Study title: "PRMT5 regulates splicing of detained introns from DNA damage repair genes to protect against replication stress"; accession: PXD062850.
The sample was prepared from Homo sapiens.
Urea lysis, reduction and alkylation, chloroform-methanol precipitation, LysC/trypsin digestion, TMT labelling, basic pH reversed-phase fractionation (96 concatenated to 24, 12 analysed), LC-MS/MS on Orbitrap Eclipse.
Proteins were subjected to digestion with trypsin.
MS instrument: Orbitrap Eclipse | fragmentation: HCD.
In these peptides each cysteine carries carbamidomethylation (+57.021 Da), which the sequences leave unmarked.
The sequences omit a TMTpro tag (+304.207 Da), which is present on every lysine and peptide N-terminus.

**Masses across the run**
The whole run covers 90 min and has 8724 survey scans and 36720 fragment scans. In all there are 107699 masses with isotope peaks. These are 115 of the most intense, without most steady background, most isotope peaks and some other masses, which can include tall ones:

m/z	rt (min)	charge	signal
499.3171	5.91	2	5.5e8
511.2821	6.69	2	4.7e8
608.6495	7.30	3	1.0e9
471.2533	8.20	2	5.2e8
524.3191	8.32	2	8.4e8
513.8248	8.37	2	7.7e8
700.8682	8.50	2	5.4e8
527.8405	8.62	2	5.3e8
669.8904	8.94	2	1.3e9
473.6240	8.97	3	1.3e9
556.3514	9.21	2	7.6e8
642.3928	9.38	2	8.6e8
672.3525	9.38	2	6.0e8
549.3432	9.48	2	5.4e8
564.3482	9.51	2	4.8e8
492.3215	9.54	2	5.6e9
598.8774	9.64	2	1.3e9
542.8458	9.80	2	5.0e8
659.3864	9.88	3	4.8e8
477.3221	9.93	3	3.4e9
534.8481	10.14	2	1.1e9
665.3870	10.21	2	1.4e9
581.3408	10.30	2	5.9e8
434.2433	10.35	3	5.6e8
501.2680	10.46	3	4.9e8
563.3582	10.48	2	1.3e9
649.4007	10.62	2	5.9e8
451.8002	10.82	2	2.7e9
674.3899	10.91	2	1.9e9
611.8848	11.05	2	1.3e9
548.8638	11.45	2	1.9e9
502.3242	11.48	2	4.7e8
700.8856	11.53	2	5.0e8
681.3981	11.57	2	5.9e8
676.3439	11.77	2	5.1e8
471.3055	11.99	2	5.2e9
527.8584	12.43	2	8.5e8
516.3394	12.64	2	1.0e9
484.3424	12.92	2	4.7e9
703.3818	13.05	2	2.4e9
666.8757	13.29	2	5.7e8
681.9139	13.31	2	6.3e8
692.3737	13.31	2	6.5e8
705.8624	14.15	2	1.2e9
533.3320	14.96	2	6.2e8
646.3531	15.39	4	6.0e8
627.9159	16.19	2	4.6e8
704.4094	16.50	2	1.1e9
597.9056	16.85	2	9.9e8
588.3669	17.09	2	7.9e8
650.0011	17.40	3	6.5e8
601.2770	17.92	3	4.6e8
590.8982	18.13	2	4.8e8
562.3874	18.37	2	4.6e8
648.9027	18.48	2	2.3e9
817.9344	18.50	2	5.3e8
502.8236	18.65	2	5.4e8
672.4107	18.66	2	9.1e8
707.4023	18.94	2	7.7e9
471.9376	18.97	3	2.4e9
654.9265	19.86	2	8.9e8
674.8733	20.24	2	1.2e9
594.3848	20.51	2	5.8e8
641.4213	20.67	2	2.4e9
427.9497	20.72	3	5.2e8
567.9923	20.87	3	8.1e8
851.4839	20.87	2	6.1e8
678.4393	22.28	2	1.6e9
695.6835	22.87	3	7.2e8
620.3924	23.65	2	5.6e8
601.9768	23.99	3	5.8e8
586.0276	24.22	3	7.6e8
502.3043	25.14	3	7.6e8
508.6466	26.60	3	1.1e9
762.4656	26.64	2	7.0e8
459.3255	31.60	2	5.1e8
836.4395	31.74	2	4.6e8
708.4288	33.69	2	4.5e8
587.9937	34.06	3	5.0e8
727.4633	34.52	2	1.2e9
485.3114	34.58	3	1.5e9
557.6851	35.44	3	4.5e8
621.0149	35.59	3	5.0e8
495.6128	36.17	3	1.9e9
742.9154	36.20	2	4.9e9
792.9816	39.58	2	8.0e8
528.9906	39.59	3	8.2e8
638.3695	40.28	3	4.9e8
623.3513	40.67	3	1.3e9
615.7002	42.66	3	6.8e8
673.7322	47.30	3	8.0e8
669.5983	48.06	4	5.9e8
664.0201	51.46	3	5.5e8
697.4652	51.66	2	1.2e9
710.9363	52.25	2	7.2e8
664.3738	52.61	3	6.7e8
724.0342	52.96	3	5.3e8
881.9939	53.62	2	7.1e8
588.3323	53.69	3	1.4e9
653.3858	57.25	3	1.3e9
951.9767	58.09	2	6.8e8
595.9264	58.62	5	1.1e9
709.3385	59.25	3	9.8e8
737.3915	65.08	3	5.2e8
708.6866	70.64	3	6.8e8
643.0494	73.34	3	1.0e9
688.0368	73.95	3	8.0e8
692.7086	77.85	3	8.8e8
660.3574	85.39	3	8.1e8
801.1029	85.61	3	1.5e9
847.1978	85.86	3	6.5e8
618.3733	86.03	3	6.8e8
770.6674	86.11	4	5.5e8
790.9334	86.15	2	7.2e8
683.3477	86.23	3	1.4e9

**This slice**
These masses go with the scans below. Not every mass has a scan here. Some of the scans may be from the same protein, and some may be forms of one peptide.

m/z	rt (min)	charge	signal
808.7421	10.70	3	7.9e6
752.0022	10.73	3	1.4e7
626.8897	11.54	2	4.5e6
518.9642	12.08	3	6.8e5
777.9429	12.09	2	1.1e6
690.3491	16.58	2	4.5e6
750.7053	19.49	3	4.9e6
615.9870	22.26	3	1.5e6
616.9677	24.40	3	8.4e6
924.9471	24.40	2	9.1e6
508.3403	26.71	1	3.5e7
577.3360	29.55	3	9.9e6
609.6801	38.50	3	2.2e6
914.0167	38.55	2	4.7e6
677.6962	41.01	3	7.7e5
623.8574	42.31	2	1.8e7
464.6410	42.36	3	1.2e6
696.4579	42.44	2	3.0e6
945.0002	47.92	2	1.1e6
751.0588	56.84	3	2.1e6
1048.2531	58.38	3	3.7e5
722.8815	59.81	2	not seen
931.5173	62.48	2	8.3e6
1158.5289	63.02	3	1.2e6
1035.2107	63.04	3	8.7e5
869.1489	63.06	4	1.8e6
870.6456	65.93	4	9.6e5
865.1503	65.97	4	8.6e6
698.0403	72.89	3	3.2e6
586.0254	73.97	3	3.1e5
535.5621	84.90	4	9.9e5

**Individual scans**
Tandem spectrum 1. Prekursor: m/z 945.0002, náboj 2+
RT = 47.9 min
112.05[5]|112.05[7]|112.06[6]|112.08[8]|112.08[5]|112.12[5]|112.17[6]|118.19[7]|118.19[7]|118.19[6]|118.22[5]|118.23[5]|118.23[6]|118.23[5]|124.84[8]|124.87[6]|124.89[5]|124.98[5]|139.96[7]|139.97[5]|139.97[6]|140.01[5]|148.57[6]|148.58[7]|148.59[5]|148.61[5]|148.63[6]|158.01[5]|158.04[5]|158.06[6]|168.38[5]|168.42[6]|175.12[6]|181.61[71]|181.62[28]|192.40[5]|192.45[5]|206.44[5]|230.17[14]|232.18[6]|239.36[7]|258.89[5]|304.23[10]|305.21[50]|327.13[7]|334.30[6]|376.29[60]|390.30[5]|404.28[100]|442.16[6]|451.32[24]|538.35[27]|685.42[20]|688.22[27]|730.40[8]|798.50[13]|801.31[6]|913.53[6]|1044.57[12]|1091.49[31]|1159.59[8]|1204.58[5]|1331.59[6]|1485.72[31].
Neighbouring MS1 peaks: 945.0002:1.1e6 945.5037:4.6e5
Explained peaks: 305.21 = cleaved tag, 327.13 = internal PND, 376.29 = a1, 404.28 = b1, 442.16 = internal PNDD, 451.32 = y1, 538.35 = y2, 685.42 = y3, 688.22 = internal PNDDMD, 730.40 = b4, 798.50 = y4, 913.53 = y5, 1044.57 = y6, 1091.49 = b7, 1159.59 = y7, 1204.58 = b8, 1485.72 = y10
Best hit: VPNDDMDIFSK
Assignment confidence: secure, 99%
From: Uncharacterized protein FLJ45252 (Q6ZSR9)

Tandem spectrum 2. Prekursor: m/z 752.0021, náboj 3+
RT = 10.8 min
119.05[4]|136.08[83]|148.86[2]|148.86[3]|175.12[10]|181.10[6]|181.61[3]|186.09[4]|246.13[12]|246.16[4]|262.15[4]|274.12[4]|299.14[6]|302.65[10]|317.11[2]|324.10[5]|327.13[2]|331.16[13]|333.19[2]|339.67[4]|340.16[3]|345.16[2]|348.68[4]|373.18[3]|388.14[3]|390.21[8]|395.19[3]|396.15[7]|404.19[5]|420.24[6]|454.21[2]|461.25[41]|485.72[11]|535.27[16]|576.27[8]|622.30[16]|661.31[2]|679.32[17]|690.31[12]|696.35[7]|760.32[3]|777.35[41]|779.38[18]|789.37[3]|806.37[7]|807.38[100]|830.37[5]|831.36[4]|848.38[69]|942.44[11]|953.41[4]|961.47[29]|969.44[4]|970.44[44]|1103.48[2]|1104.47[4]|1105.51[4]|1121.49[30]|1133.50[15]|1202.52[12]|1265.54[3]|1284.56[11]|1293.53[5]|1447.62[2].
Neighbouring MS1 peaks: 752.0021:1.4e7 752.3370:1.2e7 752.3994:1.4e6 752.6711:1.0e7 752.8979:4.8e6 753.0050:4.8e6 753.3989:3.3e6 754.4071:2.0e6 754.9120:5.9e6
Explained peaks: 136.08 = imm. Y, 175.12 = y1, 186.09 = internal GQ, 246.13 = internal CI-CO, 246.16 = y2, 274.12 = internal CI, 299.14 = internal YY-CO, 317.11 = internal SND, 324.10 = internal YC, 327.13 = internal YY, 333.19 = y3, 345.16 = internal CIA, 373.18 = y4-NH3, 388.14 = internal DSGQ, 390.21 = y4, 420.24 = b1, 461.25 = y5, 535.27 = b2, 576.27 = y6, 622.30 = b3, 661.31 = b4-H2O, 679.32 = b4, 690.31 = y7, 760.32 = y8-NH3, 777.35 = y8, 779.38 = a5, 789.37 = b5-H2O, 807.38 = b5, 830.37 = y9-H2O, 831.36 = y9-NH3, 848.38 = y9, 942.44 = a6, 953.41 = b6-NH3, 961.47 = y10, 970.44 = b6, 1103.48 = y11-H2O, 1104.47 = y11-NH3, 1105.51 = a7, 1121.49 = y11, 1133.50 = b7, 1265.54 = a8, 1284.56 = y12, 1293.53 = b8, 1447.62 = y13
Best hit: DDSGQYYCIASNDAGSAR
Assignment confidence: secure, 99%
From: Junctional adhesion molecule C (JAM3, Q9BX67)

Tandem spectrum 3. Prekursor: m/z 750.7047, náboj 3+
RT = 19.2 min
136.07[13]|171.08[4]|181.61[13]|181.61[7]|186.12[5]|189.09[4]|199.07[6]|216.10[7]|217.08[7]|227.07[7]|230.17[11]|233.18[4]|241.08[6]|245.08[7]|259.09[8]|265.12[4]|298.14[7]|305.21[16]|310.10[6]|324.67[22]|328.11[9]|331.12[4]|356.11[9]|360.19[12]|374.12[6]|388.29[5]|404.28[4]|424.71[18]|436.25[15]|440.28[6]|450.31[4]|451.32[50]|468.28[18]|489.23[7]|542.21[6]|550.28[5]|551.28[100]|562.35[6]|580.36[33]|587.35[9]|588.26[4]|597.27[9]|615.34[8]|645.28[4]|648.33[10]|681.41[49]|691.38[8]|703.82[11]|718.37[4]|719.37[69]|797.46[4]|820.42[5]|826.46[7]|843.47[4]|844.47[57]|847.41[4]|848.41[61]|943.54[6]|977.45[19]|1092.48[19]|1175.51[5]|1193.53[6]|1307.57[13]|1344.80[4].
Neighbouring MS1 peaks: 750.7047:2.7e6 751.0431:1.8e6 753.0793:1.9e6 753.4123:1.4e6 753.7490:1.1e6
Explained peaks: 136.07 = imm. Y, 189.09 = internal DT-CO, 199.07 = internal DT-H2O, 216.10 = internal TN, 217.08 = internal DT, 227.07 = internal ED-H2O, 241.08 = internal EE-H2O, 245.08 = internal ED, 259.09 = internal EE, 265.12 = internal YT, 298.14 = internal PAE, 305.21 = cleaved tag, 331.12 = internal DTN, 356.11 = internal EED-H2O, 374.12 = internal EED, 436.25 = b1, 451.32 = y1, 542.21 = internal PAEED, 551.28 = b2, 562.35 = y2-H2O, 580.36 = y2, 648.33 = b3, 681.41 = y3, 691.38 = a4, 719.37 = b4, 820.42 = a5, 826.46 = y4-H2O, 844.47 = y4, 848.41 = b5, 943.54 = y5, 977.45 = b6, 1092.48 = b7, 1175.51 = b8-H2O, 1193.53 = b8, 1307.57 = b9
Best hit: MDPAEEDTNVYTEK
Assignment confidence: secure, 99%
From: Syndecan-2 (SDC2, P34741)

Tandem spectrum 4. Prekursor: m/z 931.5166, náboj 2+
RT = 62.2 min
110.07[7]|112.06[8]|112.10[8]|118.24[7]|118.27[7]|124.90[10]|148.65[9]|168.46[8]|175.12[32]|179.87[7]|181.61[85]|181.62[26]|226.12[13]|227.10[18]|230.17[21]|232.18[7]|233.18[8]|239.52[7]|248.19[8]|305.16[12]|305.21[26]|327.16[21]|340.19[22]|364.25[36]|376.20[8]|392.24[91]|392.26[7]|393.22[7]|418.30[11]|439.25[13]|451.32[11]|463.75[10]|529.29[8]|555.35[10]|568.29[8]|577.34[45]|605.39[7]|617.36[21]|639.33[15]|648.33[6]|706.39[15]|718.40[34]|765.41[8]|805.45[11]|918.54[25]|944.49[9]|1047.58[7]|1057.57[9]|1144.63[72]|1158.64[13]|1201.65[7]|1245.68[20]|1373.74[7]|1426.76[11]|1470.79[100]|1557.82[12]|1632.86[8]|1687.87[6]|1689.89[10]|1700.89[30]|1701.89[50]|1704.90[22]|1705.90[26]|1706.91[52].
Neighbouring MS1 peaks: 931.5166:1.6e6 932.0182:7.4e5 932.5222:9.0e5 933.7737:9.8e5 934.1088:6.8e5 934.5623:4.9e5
Explained peaks: 175.12 = y1, 226.12 = internal PQ, 227.10 = internal PE, 305.16 = y2-NH3, 305.21 = cleaved tag, 327.16 = internal PQT, 340.19 = internal PEL, 364.25 = a1, 376.20 = y3-NH3, 392.24 = b1, 393.22 = y3, 439.25 = internal PELV, 568.29 = internal PELVE, 577.34 = y5, 617.36 = b3, 639.33 = internal PELVEA, 706.39 = y6, 718.40 = b4, 805.45 = y7, 918.54 = y8, 944.49 = b6, 1047.58 = y9, 1144.63 = y10, 1245.68 = y11, 1373.74 = y12, 1470.79 = y13
Best hit: SPQTPELVEALAFR
Assignment confidence: secure, 99%
From: Constitutive coactivator of PPAR-gamma-like protein 1 (FAM120A, Q9NZB2)

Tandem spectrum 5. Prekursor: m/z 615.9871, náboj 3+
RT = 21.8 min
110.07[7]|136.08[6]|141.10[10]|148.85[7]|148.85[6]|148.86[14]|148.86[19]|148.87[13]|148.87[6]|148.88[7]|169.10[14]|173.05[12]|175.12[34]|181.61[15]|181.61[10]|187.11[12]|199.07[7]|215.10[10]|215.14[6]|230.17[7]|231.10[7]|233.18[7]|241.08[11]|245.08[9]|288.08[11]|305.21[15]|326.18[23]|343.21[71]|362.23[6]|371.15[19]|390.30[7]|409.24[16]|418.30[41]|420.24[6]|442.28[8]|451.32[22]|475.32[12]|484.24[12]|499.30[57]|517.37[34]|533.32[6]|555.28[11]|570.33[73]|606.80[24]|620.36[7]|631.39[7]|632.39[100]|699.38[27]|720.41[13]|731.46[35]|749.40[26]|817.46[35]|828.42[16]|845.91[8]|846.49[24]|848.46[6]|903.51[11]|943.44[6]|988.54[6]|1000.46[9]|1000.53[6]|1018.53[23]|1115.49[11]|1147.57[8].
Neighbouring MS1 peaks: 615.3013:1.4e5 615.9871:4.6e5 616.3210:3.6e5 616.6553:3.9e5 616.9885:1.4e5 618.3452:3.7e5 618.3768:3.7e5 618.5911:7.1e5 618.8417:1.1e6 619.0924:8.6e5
Explained peaks: 141.10 = internal PA-CO, 169.10 = internal PA, 173.05 = internal DG, 175.12 = y1, 187.11 = internal VD-CO, 215.10 = internal VD, 245.08 = internal DE, 288.08 = internal DGD, 305.21 = cleaved tag, 326.18 = y3-NH3, 343.21 = y3, 390.30 = a1, 418.30 = b1, 442.28 = y4, 499.30 = y5, 517.37 = b2, 570.33 = y6, 632.39 = b3, 699.38 = y7, 731.46 = b4, 828.42 = y8, 846.49 = b5, 903.51 = b6, 943.44 = y9, 1000.46 = y10, 1000.53 = b7-H2O, 1018.53 = b7, 1115.49 = y11, 1147.57 = b8
Best hit: LVDVDGDEEAGVPAR
Assignment confidence: secure, 99%
From: Isoform 3 of RasGAP-activating-like protein 1 (RASAL1, O95294-3)

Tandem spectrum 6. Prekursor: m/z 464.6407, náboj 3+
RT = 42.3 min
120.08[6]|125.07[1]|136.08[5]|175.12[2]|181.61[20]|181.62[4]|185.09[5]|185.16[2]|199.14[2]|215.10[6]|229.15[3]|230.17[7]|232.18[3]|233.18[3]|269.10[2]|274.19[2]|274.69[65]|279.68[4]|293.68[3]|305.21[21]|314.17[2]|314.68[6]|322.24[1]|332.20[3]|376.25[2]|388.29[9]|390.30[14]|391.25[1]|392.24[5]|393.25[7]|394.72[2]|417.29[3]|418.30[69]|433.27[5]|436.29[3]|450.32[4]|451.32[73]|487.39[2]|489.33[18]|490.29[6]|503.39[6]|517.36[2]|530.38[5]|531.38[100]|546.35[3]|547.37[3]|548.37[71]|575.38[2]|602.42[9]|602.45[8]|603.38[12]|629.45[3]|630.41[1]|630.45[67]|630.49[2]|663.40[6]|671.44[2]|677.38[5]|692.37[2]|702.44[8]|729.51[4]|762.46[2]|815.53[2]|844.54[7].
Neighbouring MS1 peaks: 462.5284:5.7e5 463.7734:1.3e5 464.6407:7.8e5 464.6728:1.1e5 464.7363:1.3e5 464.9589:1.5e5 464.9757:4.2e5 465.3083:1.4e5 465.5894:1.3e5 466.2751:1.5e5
Explained peaks: 199.14 = internal VV, 215.10 = internal VD, 274.69 = y2^2+, 305.21 = cleaved tag, 314.17 = internal VVD, 332.20 = y3^2+, 390.30 = a1, 418.30 = b1, 451.32 = y1, 503.39 = a2, 531.38 = b2, 548.37 = y2, 602.45 = a3, 630.45 = b3, 663.40 = y3, 729.51 = b4, 762.46 = y4, 844.54 = b5
Best hit: LLVVDPK
Assignment confidence: secure, 98%
From: Serine/threonine-protein kinase Chk2 (CHEK2, O96017) (or a close relative)

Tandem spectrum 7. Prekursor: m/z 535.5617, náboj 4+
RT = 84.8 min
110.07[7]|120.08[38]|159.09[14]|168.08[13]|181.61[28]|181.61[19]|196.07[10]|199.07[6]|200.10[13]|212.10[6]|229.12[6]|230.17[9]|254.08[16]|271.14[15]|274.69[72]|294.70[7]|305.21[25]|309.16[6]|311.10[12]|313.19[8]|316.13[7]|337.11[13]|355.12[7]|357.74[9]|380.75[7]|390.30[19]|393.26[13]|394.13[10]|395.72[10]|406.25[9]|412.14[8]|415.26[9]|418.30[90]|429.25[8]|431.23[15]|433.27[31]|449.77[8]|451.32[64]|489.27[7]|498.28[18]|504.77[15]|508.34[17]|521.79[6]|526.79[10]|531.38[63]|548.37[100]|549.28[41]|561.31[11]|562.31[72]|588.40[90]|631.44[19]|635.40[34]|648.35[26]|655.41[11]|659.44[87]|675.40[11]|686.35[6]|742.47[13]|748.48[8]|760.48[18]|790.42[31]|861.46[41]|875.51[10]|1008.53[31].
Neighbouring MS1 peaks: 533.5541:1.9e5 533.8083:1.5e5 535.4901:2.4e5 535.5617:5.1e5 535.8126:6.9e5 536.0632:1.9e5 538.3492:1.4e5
Explained peaks: 120.08 = imm. F, 271.14 = internal AQA, 274.69 = y2^2+, 305.21 = cleaved tag, 313.19 = internal LAQ, 433.27 = b1, 451.32 = y1, 548.37 = y2, 562.31 = b2, 635.40 = y3, 675.40 = b3, 748.48 = y4, 790.42 = b4, 861.46 = b5, 1008.53 = b6
Best hit: QELDAFLAQALSPK
Assignment confidence: secure, 99%
From: Constitutive coactivator of PPAR-gamma-like protein 1 (FAM120A, Q9NZB2)

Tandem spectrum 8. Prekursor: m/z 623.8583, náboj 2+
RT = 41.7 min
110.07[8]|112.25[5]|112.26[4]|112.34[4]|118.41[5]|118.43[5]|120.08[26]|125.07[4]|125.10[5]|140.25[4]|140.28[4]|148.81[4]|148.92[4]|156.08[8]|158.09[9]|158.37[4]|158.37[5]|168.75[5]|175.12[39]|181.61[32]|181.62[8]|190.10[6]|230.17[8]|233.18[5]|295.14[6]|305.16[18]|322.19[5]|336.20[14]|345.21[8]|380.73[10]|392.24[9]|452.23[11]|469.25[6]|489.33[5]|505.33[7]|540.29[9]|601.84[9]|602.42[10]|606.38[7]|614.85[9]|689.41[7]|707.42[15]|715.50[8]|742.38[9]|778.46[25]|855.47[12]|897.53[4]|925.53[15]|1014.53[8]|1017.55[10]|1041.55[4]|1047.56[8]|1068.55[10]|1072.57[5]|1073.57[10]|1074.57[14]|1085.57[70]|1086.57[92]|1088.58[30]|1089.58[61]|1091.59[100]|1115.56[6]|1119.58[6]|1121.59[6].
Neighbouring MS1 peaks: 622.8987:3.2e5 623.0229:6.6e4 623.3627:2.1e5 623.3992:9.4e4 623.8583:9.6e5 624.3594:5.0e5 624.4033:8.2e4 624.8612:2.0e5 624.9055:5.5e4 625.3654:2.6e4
Explained peaks: 120.08 = imm. F, 158.09 = y1-NH3, 175.12 = y1, 305.16 = y2-NH3, 322.19 = y2, 392.24 = b1, 452.23 = y3-NH3, 469.25 = y3, 505.33 = b2, 540.29 = y4, 606.38 = b3, 614.85 = prec-H2O^2+, 689.41 = b4-H2O, 707.42 = b4, 742.38 = y6, 778.46 = b5, 855.47 = y7, 897.53 = a6, 925.53 = b6
Best hit: SLTTAFFR
Assignment confidence: secure, 99%
From: Ras-related protein Rab-27A (RAB27A, P51159) (or a close relative)

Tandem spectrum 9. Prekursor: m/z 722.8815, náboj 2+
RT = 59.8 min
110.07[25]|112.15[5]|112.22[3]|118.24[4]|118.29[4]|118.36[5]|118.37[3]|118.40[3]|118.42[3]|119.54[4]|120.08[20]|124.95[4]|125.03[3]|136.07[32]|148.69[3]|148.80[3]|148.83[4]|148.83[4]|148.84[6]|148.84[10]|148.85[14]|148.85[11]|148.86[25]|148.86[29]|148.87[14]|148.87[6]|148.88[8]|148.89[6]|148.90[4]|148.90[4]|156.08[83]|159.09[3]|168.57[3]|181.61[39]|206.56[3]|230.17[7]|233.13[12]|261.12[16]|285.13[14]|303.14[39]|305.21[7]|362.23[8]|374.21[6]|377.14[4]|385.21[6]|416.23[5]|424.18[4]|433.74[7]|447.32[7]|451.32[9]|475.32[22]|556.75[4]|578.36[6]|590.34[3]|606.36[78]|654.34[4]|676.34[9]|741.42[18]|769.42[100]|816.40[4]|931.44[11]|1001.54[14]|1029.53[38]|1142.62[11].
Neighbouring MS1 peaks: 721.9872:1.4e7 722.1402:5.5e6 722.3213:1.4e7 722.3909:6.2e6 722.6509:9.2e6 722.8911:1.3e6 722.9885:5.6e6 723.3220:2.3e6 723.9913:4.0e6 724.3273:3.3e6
Explained peaks: 110.07 = imm. H, 120.08 = imm. F, 136.07 = imm. Y, 156.08 = y1, 233.13 = internal YP-CO, 261.12 = internal YP, 285.13 = y2-H2O, 303.14 = y2, 305.21 = cleaved tag, 362.23 = b1, 374.21 = internal PYI, 416.23 = y3, 424.18 = internal YPY, 447.32 = a2, 475.32 = b2, 578.36 = a3, 606.36 = b3, 676.34 = y5, 741.42 = a4, 769.42 = b4, 1001.54 = a6, 1029.53 = b6, 1142.62 = b7
Best hit: GLMYPYIFH
Assignment confidence: secure, 99%
From: Constitutive coactivator of PPAR-gamma-like protein 1 (FAM120A, Q9NZB2)

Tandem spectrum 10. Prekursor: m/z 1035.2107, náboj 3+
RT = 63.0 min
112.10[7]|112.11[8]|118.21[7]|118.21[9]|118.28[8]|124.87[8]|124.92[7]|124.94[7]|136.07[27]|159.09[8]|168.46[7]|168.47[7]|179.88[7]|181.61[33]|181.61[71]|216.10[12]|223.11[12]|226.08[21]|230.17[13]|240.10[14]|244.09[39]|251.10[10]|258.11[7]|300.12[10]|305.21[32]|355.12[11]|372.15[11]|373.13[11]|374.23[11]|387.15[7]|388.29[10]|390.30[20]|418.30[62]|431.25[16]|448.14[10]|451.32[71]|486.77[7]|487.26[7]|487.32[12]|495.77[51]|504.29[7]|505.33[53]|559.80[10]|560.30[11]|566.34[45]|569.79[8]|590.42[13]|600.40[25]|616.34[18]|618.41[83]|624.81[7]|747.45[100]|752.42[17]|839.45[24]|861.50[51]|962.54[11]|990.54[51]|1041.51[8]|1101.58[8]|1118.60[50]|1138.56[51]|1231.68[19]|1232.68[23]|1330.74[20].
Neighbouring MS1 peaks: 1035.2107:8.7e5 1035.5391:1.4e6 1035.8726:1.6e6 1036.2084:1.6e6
Explained peaks: 136.07 = imm. Y, 159.09 = imm. W, 216.10 = internal SQ, 223.11 = internal SY-CO, 226.08 = internal EN-H2O, 240.10 = internal EQ-H2O, 244.09 = internal EN, 251.10 = internal SY, 258.11 = internal EQ, 300.12 = internal PSD, 305.21 = cleaved tag, 355.12 = internal ENE-H2O, 372.15 = internal NEQ, 373.13 = internal ENE, 387.15 = internal PSDS, 390.30 = a1, 418.30 = b1, 451.32 = y1, 487.32 = b2-H2O, 505.33 = b2, 566.34 = y2, 569.79 = y7^2+, 590.42 = a3, 600.40 = b3-H2O, 618.41 = b3, 624.81 = y8-H2O^2+, 747.45 = b4, 752.42 = y3, 839.45 = y4, 861.50 = b5, 962.54 = a6, 990.54 = b6, 1041.51 = y6, 1118.60 = b7, 1138.56 = y7, 1231.68 = b8, 1232.68 = b8 isotope, 1330.74 = b9
Best hit: ISIENEQLVIGSYSQPSDSWDK
Assignment confidence: probable, 90%
From: Twinfilin-1 (TWF1, Q12792)

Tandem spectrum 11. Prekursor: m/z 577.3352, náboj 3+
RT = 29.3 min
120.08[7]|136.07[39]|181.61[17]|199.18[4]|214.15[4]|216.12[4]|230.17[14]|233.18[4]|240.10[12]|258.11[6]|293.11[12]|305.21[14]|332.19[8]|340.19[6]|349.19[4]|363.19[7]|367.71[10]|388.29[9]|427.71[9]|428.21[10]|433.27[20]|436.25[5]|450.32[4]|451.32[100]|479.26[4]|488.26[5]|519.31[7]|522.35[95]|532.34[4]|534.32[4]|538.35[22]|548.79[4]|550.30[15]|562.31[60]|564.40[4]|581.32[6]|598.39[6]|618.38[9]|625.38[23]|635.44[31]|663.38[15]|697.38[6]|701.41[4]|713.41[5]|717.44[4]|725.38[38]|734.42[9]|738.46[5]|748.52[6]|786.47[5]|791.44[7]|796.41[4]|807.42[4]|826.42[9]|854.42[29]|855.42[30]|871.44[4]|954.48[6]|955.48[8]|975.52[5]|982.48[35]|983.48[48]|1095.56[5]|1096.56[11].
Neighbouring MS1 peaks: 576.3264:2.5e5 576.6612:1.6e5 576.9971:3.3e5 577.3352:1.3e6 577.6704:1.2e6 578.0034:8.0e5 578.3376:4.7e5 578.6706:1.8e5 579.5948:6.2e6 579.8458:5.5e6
Explained peaks: 136.07 = imm. Y, 240.10 = internal EQ-H2O, 258.11 = internal EQ, 293.11 = internal EY, 305.21 = cleaved tag, 433.27 = b1, 451.32 = y1, 522.35 = y2, 534.32 = a2, 562.31 = b2, 635.44 = y3, 697.38 = a3, 725.38 = b3, 748.52 = y4, 826.42 = a4, 854.42 = b4, 855.42 = b4 isotope, 954.48 = a5, 982.48 = b5, 1095.56 = b6
Best hit: QEYEQLIAK
Assignment confidence: secure, 99%
From: Keratin, type I cytoskeletal 9 (KRT9, P35527) (or a close relative), a common contaminant

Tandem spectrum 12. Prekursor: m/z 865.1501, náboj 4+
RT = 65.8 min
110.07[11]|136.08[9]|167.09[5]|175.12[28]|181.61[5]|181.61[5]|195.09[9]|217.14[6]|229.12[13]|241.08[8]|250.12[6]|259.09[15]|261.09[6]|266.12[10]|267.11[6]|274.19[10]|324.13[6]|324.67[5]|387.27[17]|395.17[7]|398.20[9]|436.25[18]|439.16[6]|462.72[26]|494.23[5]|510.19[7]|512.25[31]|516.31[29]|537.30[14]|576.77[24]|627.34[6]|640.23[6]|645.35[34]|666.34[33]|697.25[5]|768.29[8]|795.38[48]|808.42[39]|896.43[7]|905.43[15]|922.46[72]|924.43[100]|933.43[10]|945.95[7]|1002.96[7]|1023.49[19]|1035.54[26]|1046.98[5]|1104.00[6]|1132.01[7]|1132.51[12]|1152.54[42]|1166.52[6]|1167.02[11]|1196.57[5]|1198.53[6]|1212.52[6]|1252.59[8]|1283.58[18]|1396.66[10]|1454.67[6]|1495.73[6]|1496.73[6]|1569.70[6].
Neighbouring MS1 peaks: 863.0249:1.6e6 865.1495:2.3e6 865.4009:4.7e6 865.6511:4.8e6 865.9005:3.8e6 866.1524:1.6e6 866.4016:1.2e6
Explained peaks: 110.07 = imm. H, 136.08 = imm. Y, 167.09 = internal GH-CO, 175.12 = y1, 195.09 = internal GH, 229.12 = internal EV, 241.08 = internal EE-H2O, 259.09 = internal EE, 261.09 = internal EM, 266.12 = internal AGH, 267.11 = internal HE, 274.19 = y2, 324.13 = internal GHE, 387.27 = y3, 395.17 = internal AGHE, 436.25 = b1, 439.16 = internal GHED, 516.31 = y4, 537.30 = b2, 627.34 = y5-H2O, 645.35 = y5, 666.34 = b3, 795.38 = b4, 808.42 = y6, 896.43 = a5, 905.43 = y7-NH3, 922.46 = y7, 924.43 = b5, 1002.96 = b15^2+, 1023.49 = b6, 1035.54 = y8, 1132.01 = b18^2+, 1132.51 = b18^2+ isotope, 1152.54 = b7, 1252.59 = y10, 1283.58 = b8, 1396.66 = b9, 1495.73 = b10, 1496.73 = b10 isotope
Best hit: MTEEEVEMLVAGHEDSNGCINYEELVR
Assignment confidence: secure, 99%
From: a variant or close relative of Myosin light polypeptide 6 (MYL6, P60660)

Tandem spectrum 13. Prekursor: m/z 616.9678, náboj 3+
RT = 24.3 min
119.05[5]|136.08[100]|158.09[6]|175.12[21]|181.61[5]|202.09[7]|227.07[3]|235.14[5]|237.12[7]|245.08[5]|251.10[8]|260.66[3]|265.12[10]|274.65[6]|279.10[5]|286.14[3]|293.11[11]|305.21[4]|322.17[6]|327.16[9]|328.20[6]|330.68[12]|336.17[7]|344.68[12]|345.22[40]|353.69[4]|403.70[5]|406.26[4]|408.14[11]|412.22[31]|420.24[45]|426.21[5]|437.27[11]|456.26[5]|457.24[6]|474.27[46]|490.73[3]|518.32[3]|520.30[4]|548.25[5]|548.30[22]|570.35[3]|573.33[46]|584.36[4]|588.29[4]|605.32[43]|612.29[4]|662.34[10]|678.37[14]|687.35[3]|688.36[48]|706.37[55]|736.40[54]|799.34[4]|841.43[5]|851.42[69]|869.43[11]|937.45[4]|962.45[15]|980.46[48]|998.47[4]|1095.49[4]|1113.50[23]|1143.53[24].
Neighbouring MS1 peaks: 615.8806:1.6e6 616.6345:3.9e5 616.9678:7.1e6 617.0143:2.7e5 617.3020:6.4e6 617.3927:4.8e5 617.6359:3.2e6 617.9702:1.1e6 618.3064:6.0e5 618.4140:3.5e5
Explained peaks: 136.08 = imm. Y, 158.09 = y1-NH3, 175.12 = y1, 227.07 = internal ED-H2O, 237.12 = internal TY-CO, 245.08 = internal ED, 251.10 = internal DY-CO, 265.12 = internal TY, 279.10 = internal DY, 286.14 = internal VEG, 293.11 = internal YE, 305.21 = cleaved tag, 328.20 = y3-NH3, 345.22 = y3, 408.14 = internal YED, 420.24 = b1, 426.21 = y7^2+, 456.26 = y4-H2O, 457.24 = y4-NH3, 474.27 = y4, 490.73 = y8^2+, 520.30 = a2, 548.30 = b2, 573.33 = y5, 588.29 = b3-NH3, 605.32 = b3, 678.37 = a4, 688.36 = b4-H2O, 706.37 = b4, 736.40 = y6, 841.43 = a5, 851.42 = y7, 869.43 = b5, 962.45 = y8-H2O, 980.46 = y8, 998.47 = b6, 1095.49 = b7-H2O, 1113.50 = b7, 1143.53 = y9
Best hit: DQGTYEDYVEGLR
Assignment confidence: secure, 99%
From: Myosin light polypeptide 6 (MYL6, P60660)

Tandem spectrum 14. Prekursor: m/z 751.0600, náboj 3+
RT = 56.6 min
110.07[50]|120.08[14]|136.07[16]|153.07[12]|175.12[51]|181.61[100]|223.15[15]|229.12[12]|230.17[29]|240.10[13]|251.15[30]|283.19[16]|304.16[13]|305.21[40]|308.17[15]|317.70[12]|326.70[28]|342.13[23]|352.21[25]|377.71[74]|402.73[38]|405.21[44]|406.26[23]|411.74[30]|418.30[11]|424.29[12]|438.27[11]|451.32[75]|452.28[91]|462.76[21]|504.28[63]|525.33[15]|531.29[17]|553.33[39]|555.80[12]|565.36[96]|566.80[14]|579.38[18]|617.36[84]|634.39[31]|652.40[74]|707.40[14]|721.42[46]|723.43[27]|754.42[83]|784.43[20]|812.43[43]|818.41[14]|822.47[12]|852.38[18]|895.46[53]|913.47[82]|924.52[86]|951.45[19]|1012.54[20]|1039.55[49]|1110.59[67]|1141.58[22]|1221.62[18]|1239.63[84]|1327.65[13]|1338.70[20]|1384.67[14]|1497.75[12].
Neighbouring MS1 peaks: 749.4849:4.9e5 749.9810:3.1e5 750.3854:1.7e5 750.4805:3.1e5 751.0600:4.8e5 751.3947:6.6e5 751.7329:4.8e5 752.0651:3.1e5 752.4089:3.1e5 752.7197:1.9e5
Explained peaks: 110.07 = imm. H, 120.08 = imm. F, 175.12 = y1, 223.15 = internal IH-CO, 229.12 = internal VE, 251.15 = internal IH, 304.16 = y2, 305.21 = cleaved tag, 308.17 = internal GIH, 377.71 = y6^2+, 405.21 = y3, 424.29 = a1, 452.28 = b1, 462.76 = y8^2+, 504.28 = y4, 555.80 = y10^2+, 565.36 = b2, 617.36 = y5, 634.39 = b3-H2O, 652.40 = b3, 754.42 = y6, 784.43 = a4, 812.43 = b4, 895.46 = b5-H2O, 913.47 = b5, 924.52 = y8, 1012.54 = b6, 1039.55 = y9, 1110.59 = y10, 1141.58 = b7, 1221.62 = y11-H2O, 1239.63 = y11, 1327.65 = b9, 1338.70 = y12, 1384.67 = b10, 1497.75 = b11
Best hit: FLSCTVEADGIHLVTER
Assignment confidence: secure, 99%
From: Protein-associating with the carboxyl-terminal domain of ezrin (SCYL3, Q8IZE3)

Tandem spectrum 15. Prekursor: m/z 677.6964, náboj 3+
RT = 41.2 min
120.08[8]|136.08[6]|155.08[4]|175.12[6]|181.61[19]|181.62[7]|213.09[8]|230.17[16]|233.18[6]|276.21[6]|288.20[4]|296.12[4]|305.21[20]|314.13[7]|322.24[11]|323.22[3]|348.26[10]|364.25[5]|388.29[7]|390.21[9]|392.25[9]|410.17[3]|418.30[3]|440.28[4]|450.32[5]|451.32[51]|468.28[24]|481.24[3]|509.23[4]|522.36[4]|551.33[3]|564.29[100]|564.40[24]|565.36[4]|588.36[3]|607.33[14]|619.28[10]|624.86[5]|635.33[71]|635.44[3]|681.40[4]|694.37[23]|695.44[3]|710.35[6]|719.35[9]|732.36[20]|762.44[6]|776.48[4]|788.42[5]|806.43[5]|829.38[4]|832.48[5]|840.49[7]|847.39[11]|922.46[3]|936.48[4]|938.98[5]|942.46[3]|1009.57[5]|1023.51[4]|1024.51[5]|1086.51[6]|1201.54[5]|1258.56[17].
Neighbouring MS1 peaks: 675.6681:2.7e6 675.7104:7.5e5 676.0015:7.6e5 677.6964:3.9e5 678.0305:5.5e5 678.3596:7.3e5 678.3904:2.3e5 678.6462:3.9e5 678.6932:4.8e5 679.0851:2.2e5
Explained peaks: 136.08 = imm. Y, 296.12 = internal TPD-H2O, 305.21 = cleaved tag, 314.13 = internal TPD, 440.28 = a1, 451.32 = y1, 468.28 = b1, 564.40 = y2, 694.37 = b3, 695.44 = y3, 922.46 = b5, 1023.51 = b6
Best hit: YPEPMTPDTMIK
Assignment confidence: secure, 99%
From: Laforin (EPM2A, O95278)

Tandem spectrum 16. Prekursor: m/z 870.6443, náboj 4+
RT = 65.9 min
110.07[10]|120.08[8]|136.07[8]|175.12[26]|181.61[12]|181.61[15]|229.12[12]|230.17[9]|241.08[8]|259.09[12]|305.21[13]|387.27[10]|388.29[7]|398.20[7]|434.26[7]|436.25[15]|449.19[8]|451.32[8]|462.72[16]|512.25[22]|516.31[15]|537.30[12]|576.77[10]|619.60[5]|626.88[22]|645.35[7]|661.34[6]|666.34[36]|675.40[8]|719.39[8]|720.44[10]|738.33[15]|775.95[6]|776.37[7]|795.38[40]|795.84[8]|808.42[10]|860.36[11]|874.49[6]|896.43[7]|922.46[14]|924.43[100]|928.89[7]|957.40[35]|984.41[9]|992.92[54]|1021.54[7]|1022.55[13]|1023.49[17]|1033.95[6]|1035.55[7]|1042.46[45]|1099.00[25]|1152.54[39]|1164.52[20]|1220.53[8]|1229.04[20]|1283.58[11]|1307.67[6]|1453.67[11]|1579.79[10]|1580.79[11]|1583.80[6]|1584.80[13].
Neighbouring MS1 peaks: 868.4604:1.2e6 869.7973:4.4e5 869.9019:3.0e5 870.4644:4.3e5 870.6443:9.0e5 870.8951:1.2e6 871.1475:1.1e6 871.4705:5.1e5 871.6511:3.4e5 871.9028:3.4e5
Against scan 12, this peptide measures about 21.98 Da heavier. Shared peaks include that scan's b8, y1, y3, y4, y5, y6, y7 and y8.
Explained peaks: 110.07 = imm. H, 136.07 = imm. Y, 175.12 = y1, 229.12 = internal EV, 241.08 = internal EE-H2O, 259.09 = internal EE, 305.21 = cleaved tag, 387.27 = y3, 436.25 = b1, 516.31 = y4, 537.30 = b2, 619.60 = y15^3+, 645.35 = y5, 666.34 = b3, 795.38 = b4, 795.84 = y13^2+, 808.42 = y6, 860.36 = y14^2+, 896.43 = a5, 922.46 = y7, 924.43 = b5, 928.89 = y15^2+, 957.40 = y16^2+, 984.41 = y17-NH3^2+, 992.92 = y17^2+, 1023.49 = b6, 1033.95 = y18-NH3^2+, 1035.55 = y8, 1042.46 = y18^2+, 1099.00 = y19^2+, 1152.54 = b7, 1164.52 = y20^2+, 1220.53 = y21-NH3^2+, 1229.04 = y21^2+, 1283.58 = b8, 1453.67 = y12
Best hit: MTEEEVEMLVAGHEDSNGCINYEELVR + a sodium ion in place of a proton (+21.982 Da) (site open)
Assignment confidence: probable, 90%
From: a variant or close relative of Myosin light polypeptide 6 (MYL6, P60660)

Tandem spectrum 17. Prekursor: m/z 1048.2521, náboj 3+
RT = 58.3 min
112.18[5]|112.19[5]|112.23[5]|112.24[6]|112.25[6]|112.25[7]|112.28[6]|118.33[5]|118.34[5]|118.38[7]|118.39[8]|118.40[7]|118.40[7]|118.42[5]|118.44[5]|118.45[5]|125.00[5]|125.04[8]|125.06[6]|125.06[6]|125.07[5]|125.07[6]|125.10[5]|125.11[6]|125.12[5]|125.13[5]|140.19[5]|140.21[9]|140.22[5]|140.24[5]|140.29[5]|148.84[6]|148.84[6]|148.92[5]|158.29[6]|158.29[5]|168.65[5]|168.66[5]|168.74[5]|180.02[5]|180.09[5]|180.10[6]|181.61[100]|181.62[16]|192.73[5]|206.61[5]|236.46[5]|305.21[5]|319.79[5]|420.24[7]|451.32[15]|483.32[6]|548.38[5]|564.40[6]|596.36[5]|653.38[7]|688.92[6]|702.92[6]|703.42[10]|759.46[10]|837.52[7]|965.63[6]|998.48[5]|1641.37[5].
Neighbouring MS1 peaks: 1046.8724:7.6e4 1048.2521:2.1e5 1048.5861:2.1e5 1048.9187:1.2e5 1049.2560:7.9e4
Explained peaks: 305.21 = cleaved tag, 420.24 = b1, 451.32 = y1, 483.32 = b3^2+, 564.40 = y2, 596.36 = b5^2+, 653.38 = b6^2+, 702.92 = b7^2+, 703.42 = b7^2+ isotope, 759.46 = b8^2+, 837.52 = y4, 965.63 = b3
Best hit: DLKPENVLLSSQEEDCLIK
Assignment confidence: secure, 99%
From: Serine/threonine-protein kinase Chk2 (CHEK2, O96017)

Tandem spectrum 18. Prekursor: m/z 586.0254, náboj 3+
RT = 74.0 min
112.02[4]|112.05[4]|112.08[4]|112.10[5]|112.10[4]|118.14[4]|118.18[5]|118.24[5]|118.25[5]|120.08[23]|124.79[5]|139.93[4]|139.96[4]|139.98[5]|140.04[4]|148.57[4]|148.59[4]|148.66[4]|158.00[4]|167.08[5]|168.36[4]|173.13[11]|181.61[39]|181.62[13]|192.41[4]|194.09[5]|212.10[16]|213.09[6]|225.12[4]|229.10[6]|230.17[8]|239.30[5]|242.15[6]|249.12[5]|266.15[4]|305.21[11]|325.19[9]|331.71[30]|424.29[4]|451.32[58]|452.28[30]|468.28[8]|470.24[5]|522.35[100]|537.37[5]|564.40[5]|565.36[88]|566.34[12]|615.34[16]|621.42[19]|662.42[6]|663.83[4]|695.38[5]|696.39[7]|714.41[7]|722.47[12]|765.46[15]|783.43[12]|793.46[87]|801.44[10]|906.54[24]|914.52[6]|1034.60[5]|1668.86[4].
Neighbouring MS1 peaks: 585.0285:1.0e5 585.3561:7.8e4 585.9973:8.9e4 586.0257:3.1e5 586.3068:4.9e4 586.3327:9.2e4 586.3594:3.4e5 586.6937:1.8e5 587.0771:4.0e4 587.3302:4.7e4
Explained peaks: 120.08 = imm. F, 229.10 = internal PM, 242.15 = internal LQ, 305.21 = cleaved tag, 424.29 = a1, 451.32 = y1, 452.28 = b1, 470.24 = internal PMLQ, 522.35 = y2, 537.37 = a2, 565.36 = b2, 621.42 = y3, 662.42 = b3, 722.47 = y4, 765.46 = a4, 793.46 = b4, 906.54 = b5, 1034.60 = b6
Best hit: FLPMLQTVAK
Assignment confidence: secure, 99%
From: Myosin light polypeptide 6 (MYL6, P60660)

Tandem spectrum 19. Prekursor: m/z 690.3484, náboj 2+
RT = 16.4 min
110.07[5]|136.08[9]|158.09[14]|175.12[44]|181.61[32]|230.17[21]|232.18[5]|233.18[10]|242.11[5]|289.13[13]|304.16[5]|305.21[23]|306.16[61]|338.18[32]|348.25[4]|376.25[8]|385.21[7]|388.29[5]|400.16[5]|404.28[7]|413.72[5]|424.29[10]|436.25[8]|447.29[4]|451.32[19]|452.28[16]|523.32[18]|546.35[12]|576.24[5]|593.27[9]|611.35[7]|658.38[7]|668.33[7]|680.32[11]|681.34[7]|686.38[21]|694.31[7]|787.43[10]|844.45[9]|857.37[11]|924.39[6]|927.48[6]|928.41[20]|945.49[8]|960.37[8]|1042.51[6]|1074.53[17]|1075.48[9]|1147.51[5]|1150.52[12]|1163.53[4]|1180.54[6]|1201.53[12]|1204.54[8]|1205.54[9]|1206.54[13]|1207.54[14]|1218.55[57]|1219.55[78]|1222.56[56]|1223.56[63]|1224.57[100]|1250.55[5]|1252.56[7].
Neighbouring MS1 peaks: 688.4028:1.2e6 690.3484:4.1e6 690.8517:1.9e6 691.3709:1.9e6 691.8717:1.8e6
Explained peaks: 136.08 = imm. Y, 158.09 = y1-NH3, 175.12 = y1, 289.13 = y2-NH3, 305.21 = cleaved tag, 306.16 = y2, 424.29 = a1, 452.28 = b1, 523.32 = b2, 576.24 = y5-NH3, 593.27 = y5, 658.38 = a3, 681.34 = prec-H2O^2+, 686.38 = b3, 694.31 = y6, 787.43 = b4, 844.45 = b5, 857.37 = y7, 927.48 = b6-H2O, 928.41 = y8, 945.49 = b6, 1074.53 = b7
Best hit: FAYTGTEMR
Assignment confidence: secure, 99%
From: Lys-63-specific deubiquitinase BRCC36 (BRCC3, P46736)

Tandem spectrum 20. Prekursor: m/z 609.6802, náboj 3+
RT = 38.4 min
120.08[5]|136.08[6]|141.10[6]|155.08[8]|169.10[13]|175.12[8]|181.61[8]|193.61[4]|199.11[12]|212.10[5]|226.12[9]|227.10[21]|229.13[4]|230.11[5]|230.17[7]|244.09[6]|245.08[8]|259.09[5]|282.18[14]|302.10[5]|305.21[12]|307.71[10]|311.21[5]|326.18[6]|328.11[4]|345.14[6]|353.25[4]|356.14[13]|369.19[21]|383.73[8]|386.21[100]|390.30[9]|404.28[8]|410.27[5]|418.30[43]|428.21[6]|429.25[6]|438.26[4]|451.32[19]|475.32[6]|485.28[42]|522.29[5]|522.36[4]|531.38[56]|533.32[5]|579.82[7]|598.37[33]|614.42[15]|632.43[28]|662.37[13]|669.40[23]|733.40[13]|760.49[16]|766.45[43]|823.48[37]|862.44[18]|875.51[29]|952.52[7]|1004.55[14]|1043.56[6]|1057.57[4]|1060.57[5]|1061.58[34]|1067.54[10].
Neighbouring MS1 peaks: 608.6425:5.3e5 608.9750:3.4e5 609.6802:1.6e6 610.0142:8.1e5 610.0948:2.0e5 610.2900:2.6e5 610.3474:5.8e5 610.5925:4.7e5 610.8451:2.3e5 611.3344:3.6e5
Explained peaks: 141.10 = internal PA-CO, 155.08 = internal GP, 169.10 = internal PA, 175.12 = y1, 193.61 = y4^2+, 212.10 = internal PGG, 226.12 = internal GPA, 230.11 = internal TQ, 244.09 = internal QD, 245.08 = internal DE, 282.18 = internal PAL, 302.10 = internal DEG, 305.21 = cleaved tag, 345.14 = internal TQD, 369.19 = y4-NH3, 383.73 = y8^2+, 386.21 = y4, 390.30 = a1, 418.30 = b1, 485.28 = y5, 531.38 = b2, 598.37 = y6, 614.42 = b3-H2O, 632.43 = b3, 669.40 = y7, 760.49 = b4, 766.45 = y8, 823.48 = y9, 875.51 = b5, 952.52 = y10, 1004.55 = b6, 1043.56 = b7-H2O, 1061.58 = b7, 1067.54 = y11
Best hit: LLTQDEGPALVPGGR
Assignment confidence: secure, 99%
From: Iron-sulfur cluster assembly factor IBA57, mitochondrial (IBA57, Q5T440)

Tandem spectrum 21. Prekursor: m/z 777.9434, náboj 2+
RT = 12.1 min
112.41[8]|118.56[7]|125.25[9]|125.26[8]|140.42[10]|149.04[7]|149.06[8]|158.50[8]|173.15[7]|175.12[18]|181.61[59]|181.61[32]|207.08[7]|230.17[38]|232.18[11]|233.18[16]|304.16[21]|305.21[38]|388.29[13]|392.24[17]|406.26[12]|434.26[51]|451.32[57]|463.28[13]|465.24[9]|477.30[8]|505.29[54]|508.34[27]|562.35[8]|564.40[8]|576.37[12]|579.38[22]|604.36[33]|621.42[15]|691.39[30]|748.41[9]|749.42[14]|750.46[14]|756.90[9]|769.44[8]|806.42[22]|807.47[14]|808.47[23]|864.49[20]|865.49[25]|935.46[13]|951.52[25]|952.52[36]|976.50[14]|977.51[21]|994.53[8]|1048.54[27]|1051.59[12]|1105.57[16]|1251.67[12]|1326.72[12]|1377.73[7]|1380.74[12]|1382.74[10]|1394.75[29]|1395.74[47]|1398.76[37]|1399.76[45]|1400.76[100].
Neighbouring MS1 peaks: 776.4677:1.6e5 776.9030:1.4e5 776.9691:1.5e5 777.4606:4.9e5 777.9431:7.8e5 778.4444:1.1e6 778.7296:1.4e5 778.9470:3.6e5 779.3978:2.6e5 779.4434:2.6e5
Explained peaks: 305.21 = cleaved tag, 406.26 = a1, 434.26 = b1, 451.32 = y1, 477.30 = a2, 505.29 = b2, 508.34 = y2, 562.35 = y3-NH3, 576.37 = a3, 579.38 = y3, 604.36 = b3, 691.39 = b4, 748.41 = b5, 807.47 = y5, 864.49 = y6, 951.52 = y7, 976.50 = b7
Best hit: EAVSGPMAGK
Assignment confidence: secure, 99%
From: Uncharacterized protein FLJ45252 (Q6ZSR9)

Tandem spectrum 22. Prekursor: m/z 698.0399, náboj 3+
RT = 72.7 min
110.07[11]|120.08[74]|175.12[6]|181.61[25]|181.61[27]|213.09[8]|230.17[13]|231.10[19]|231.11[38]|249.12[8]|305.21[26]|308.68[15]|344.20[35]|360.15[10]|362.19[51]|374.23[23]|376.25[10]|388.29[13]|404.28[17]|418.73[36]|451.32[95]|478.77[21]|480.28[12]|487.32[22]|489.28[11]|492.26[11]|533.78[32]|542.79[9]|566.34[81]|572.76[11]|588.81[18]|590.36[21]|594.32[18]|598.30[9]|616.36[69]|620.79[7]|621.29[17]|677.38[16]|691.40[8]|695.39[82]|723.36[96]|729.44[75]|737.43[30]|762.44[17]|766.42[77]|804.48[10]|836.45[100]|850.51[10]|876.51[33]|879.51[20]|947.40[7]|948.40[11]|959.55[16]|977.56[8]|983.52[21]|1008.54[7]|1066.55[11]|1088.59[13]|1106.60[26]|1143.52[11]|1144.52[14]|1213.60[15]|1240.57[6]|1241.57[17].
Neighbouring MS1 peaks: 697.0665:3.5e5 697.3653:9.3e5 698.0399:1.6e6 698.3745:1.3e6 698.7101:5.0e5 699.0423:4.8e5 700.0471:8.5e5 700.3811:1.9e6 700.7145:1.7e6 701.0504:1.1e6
Explained peaks: 110.07 = imm. H, 120.08 = imm. F, 175.12 = y1, 305.21 = cleaved tag, 404.28 = b1, 590.36 = b2, 620.79 = y10^2+, 621.29 = y10^2+ isotope, 737.43 = b3, 850.51 = b4, 947.40 = y7, 948.40 = y7 isotope, 1143.52 = y9, 1144.52 = y9 isotope, 1240.57 = y10, 1241.57 = y10 isotope
Best hit: VWFLPPVCMAHCIR at M+2
Assignment confidence: uncertain, 50%
From: Constitutive coactivator of PPAR-gamma-like protein 1 (FAM120A, Q9NZB2), if the peptide is right

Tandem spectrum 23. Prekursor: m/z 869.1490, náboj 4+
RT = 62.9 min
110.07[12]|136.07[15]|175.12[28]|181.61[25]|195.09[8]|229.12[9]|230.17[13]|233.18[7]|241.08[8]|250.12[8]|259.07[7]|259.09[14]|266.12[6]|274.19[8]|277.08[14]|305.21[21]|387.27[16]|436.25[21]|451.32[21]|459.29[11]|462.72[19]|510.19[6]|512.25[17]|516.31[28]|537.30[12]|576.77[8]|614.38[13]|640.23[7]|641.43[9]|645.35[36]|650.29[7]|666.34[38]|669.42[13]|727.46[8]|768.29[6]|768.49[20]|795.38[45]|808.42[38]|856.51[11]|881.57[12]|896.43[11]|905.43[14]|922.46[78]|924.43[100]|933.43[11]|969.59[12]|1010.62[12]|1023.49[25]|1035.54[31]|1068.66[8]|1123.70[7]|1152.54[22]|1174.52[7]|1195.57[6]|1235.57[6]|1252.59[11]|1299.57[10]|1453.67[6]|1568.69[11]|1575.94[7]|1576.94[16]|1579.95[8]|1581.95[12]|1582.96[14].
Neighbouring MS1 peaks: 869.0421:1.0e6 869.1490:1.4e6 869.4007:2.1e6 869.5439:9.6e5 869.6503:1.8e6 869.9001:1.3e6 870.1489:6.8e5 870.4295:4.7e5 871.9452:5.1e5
Compared with scan 12, this peptide measures about 16.00 Da heavier. The peaks in common include scan 12's y2, y3, y4, y5, y6, y7, y8 and y10. Moved by the same mass: that scan's b8 to 1299.57.
Explained peaks: 110.07 = imm. H, 136.07 = imm. Y, 175.12 = y1, 195.09 = internal GH, 229.12 = internal EV, 241.08 = internal EE-H2O, 259.07 = internal EM(+15.99)-H2O, 259.09 = internal EE, 266.12 = internal AGH, 274.19 = y2, 277.08 = internal EM(+15.99), 305.21 = cleaved tag, 387.27 = y3, 436.25 = b1, 516.31 = y4, 537.30 = b2, 645.35 = y5, 666.34 = b3, 795.38 = b4, 808.42 = y6, 896.43 = a5, 905.43 = y7-NH3, 922.46 = y7, 924.43 = b5, 1023.49 = b6, 1035.54 = y8, 1152.54 = b7, 1195.57 = y9, 1235.57 = y10-NH3, 1252.59 = y10, 1299.57 = b8, 1453.67 = y12, 1568.69 = y13
Best hit: MTEEEVEM(+15.99)LVAGHEDSNGCINYEELVR
Assignment confidence: secure, 99%
From: a variant or close relative of Myosin light polypeptide 6 (MYL6, P60660)

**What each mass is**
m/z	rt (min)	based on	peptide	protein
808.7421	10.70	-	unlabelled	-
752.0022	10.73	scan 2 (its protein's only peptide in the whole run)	DDSGQYYCIASNDAGSAR	JAM3 (rests on one peptide)
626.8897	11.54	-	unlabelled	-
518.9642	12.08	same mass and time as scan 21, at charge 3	EAVSGPMAGK	Uncharacterized protein FLJ45252 (Q6ZSR9)
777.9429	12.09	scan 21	EAVSGPMAGK	Uncharacterized protein FLJ45252 (Q6ZSR9)
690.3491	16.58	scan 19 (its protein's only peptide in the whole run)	FAYTGTEMR	BRCC3 (rests on one peptide)
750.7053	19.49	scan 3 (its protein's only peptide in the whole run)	MDPAEEDTNVYTEK	SDC2 (rests on one peptide)
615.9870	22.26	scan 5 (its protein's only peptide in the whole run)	LVDVDGDEEAGVPAR	RASAL1 (rests on one peptide)
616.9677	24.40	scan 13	DQGTYEDYVEGLR	MYL6
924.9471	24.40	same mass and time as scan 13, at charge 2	DQGTYEDYVEGLR	MYL6
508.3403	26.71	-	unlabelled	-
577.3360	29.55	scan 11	QEYEQLIAK	KRT9 (or a close relative), a contaminant
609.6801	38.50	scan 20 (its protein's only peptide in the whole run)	LLTQDEGPALVPGGR	IBA57 (rests on one peptide)
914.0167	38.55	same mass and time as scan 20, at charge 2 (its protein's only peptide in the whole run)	LLTQDEGPALVPGGR	IBA57 (rests on one peptide)
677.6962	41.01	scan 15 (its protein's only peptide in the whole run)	YPEPMTPDTMIK	EPM2A (rests on one peptide)
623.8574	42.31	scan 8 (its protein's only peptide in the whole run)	SLTTAFFR	RAB27A (or a close relative) (rests on one peptide)
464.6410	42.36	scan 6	LLVVDPK	CHEK2 (or a close relative)
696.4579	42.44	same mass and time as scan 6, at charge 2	LLVVDPK	CHEK2 (or a close relative)
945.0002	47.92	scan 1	VPNDDMDIFSK	Uncharacterized protein FLJ45252 (Q6ZSR9)
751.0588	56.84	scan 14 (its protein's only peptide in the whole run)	FLSCTVEADGIHLVTER	SCYL3 (rests on one peptide)
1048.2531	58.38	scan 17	DLKPENVLLSSQEEDCLIK	CHEK2
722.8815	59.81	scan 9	GLMYPYIFH	FAM120A
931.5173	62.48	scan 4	SPQTPELVEALAFR	FAM120A
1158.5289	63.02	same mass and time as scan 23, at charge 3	MTEEEVEM(+15.99)LVAGHEDSNGCINYEELVR	a variant or close relative of MYL6
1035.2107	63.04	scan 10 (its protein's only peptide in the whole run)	ISIENEQLVIGSYSQPSDSWDK	TWF1 (rests on one peptide)
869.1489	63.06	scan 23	MTEEEVEM(+15.99)LVAGHEDSNGCINYEELVR	a variant or close relative of MYL6
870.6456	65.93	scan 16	MTEEEVEMLVAGHEDSNGCINYEELVR with a sodium ion in place of a proton (+21.982 Da); the site is not settled	a variant or close relative of MYL6
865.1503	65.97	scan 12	MTEEEVEMLVAGHEDSNGCINYEELVR	a variant or close relative of MYL6
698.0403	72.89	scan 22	VWFLPPVCMAHCIR at M+2 (uncertain)	FAM120A, if the peptide is right
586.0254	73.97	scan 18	FLPMLQTVAK	MYL6
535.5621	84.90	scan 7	QELDAFLAQALSPK	FAM120A

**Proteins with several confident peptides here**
- Scans 1 and 21: 2 peptides of Uncharacterized protein FLJ45252 (Q6ZSR9). These scans cover residues 135-145 and 270-279 of its 355 residues.
- Scans 4, 7 and 9: 3 peptides of Constitutive coactivator of PPAR-gamma-like protein 1 (FAM120A, Q9NZB2). These scans cover residues 566-574, 652-665 and 734-747 of its 1118 residues. Scan 22 may belong here too.
- Scans 6 and 17: 2 peptides of Serine/threonine-protein kinase Chk2 (CHEK2, O96017). These scans cover residues 347-365 and 466-472 of its 543 residues. 1 of the peptides could also come from a close relative.
- Scans 12, 13, 16, 18 and 23: 3 peptides of Myosin light polypeptide 6 (MYL6, P60660) or of its close relatives.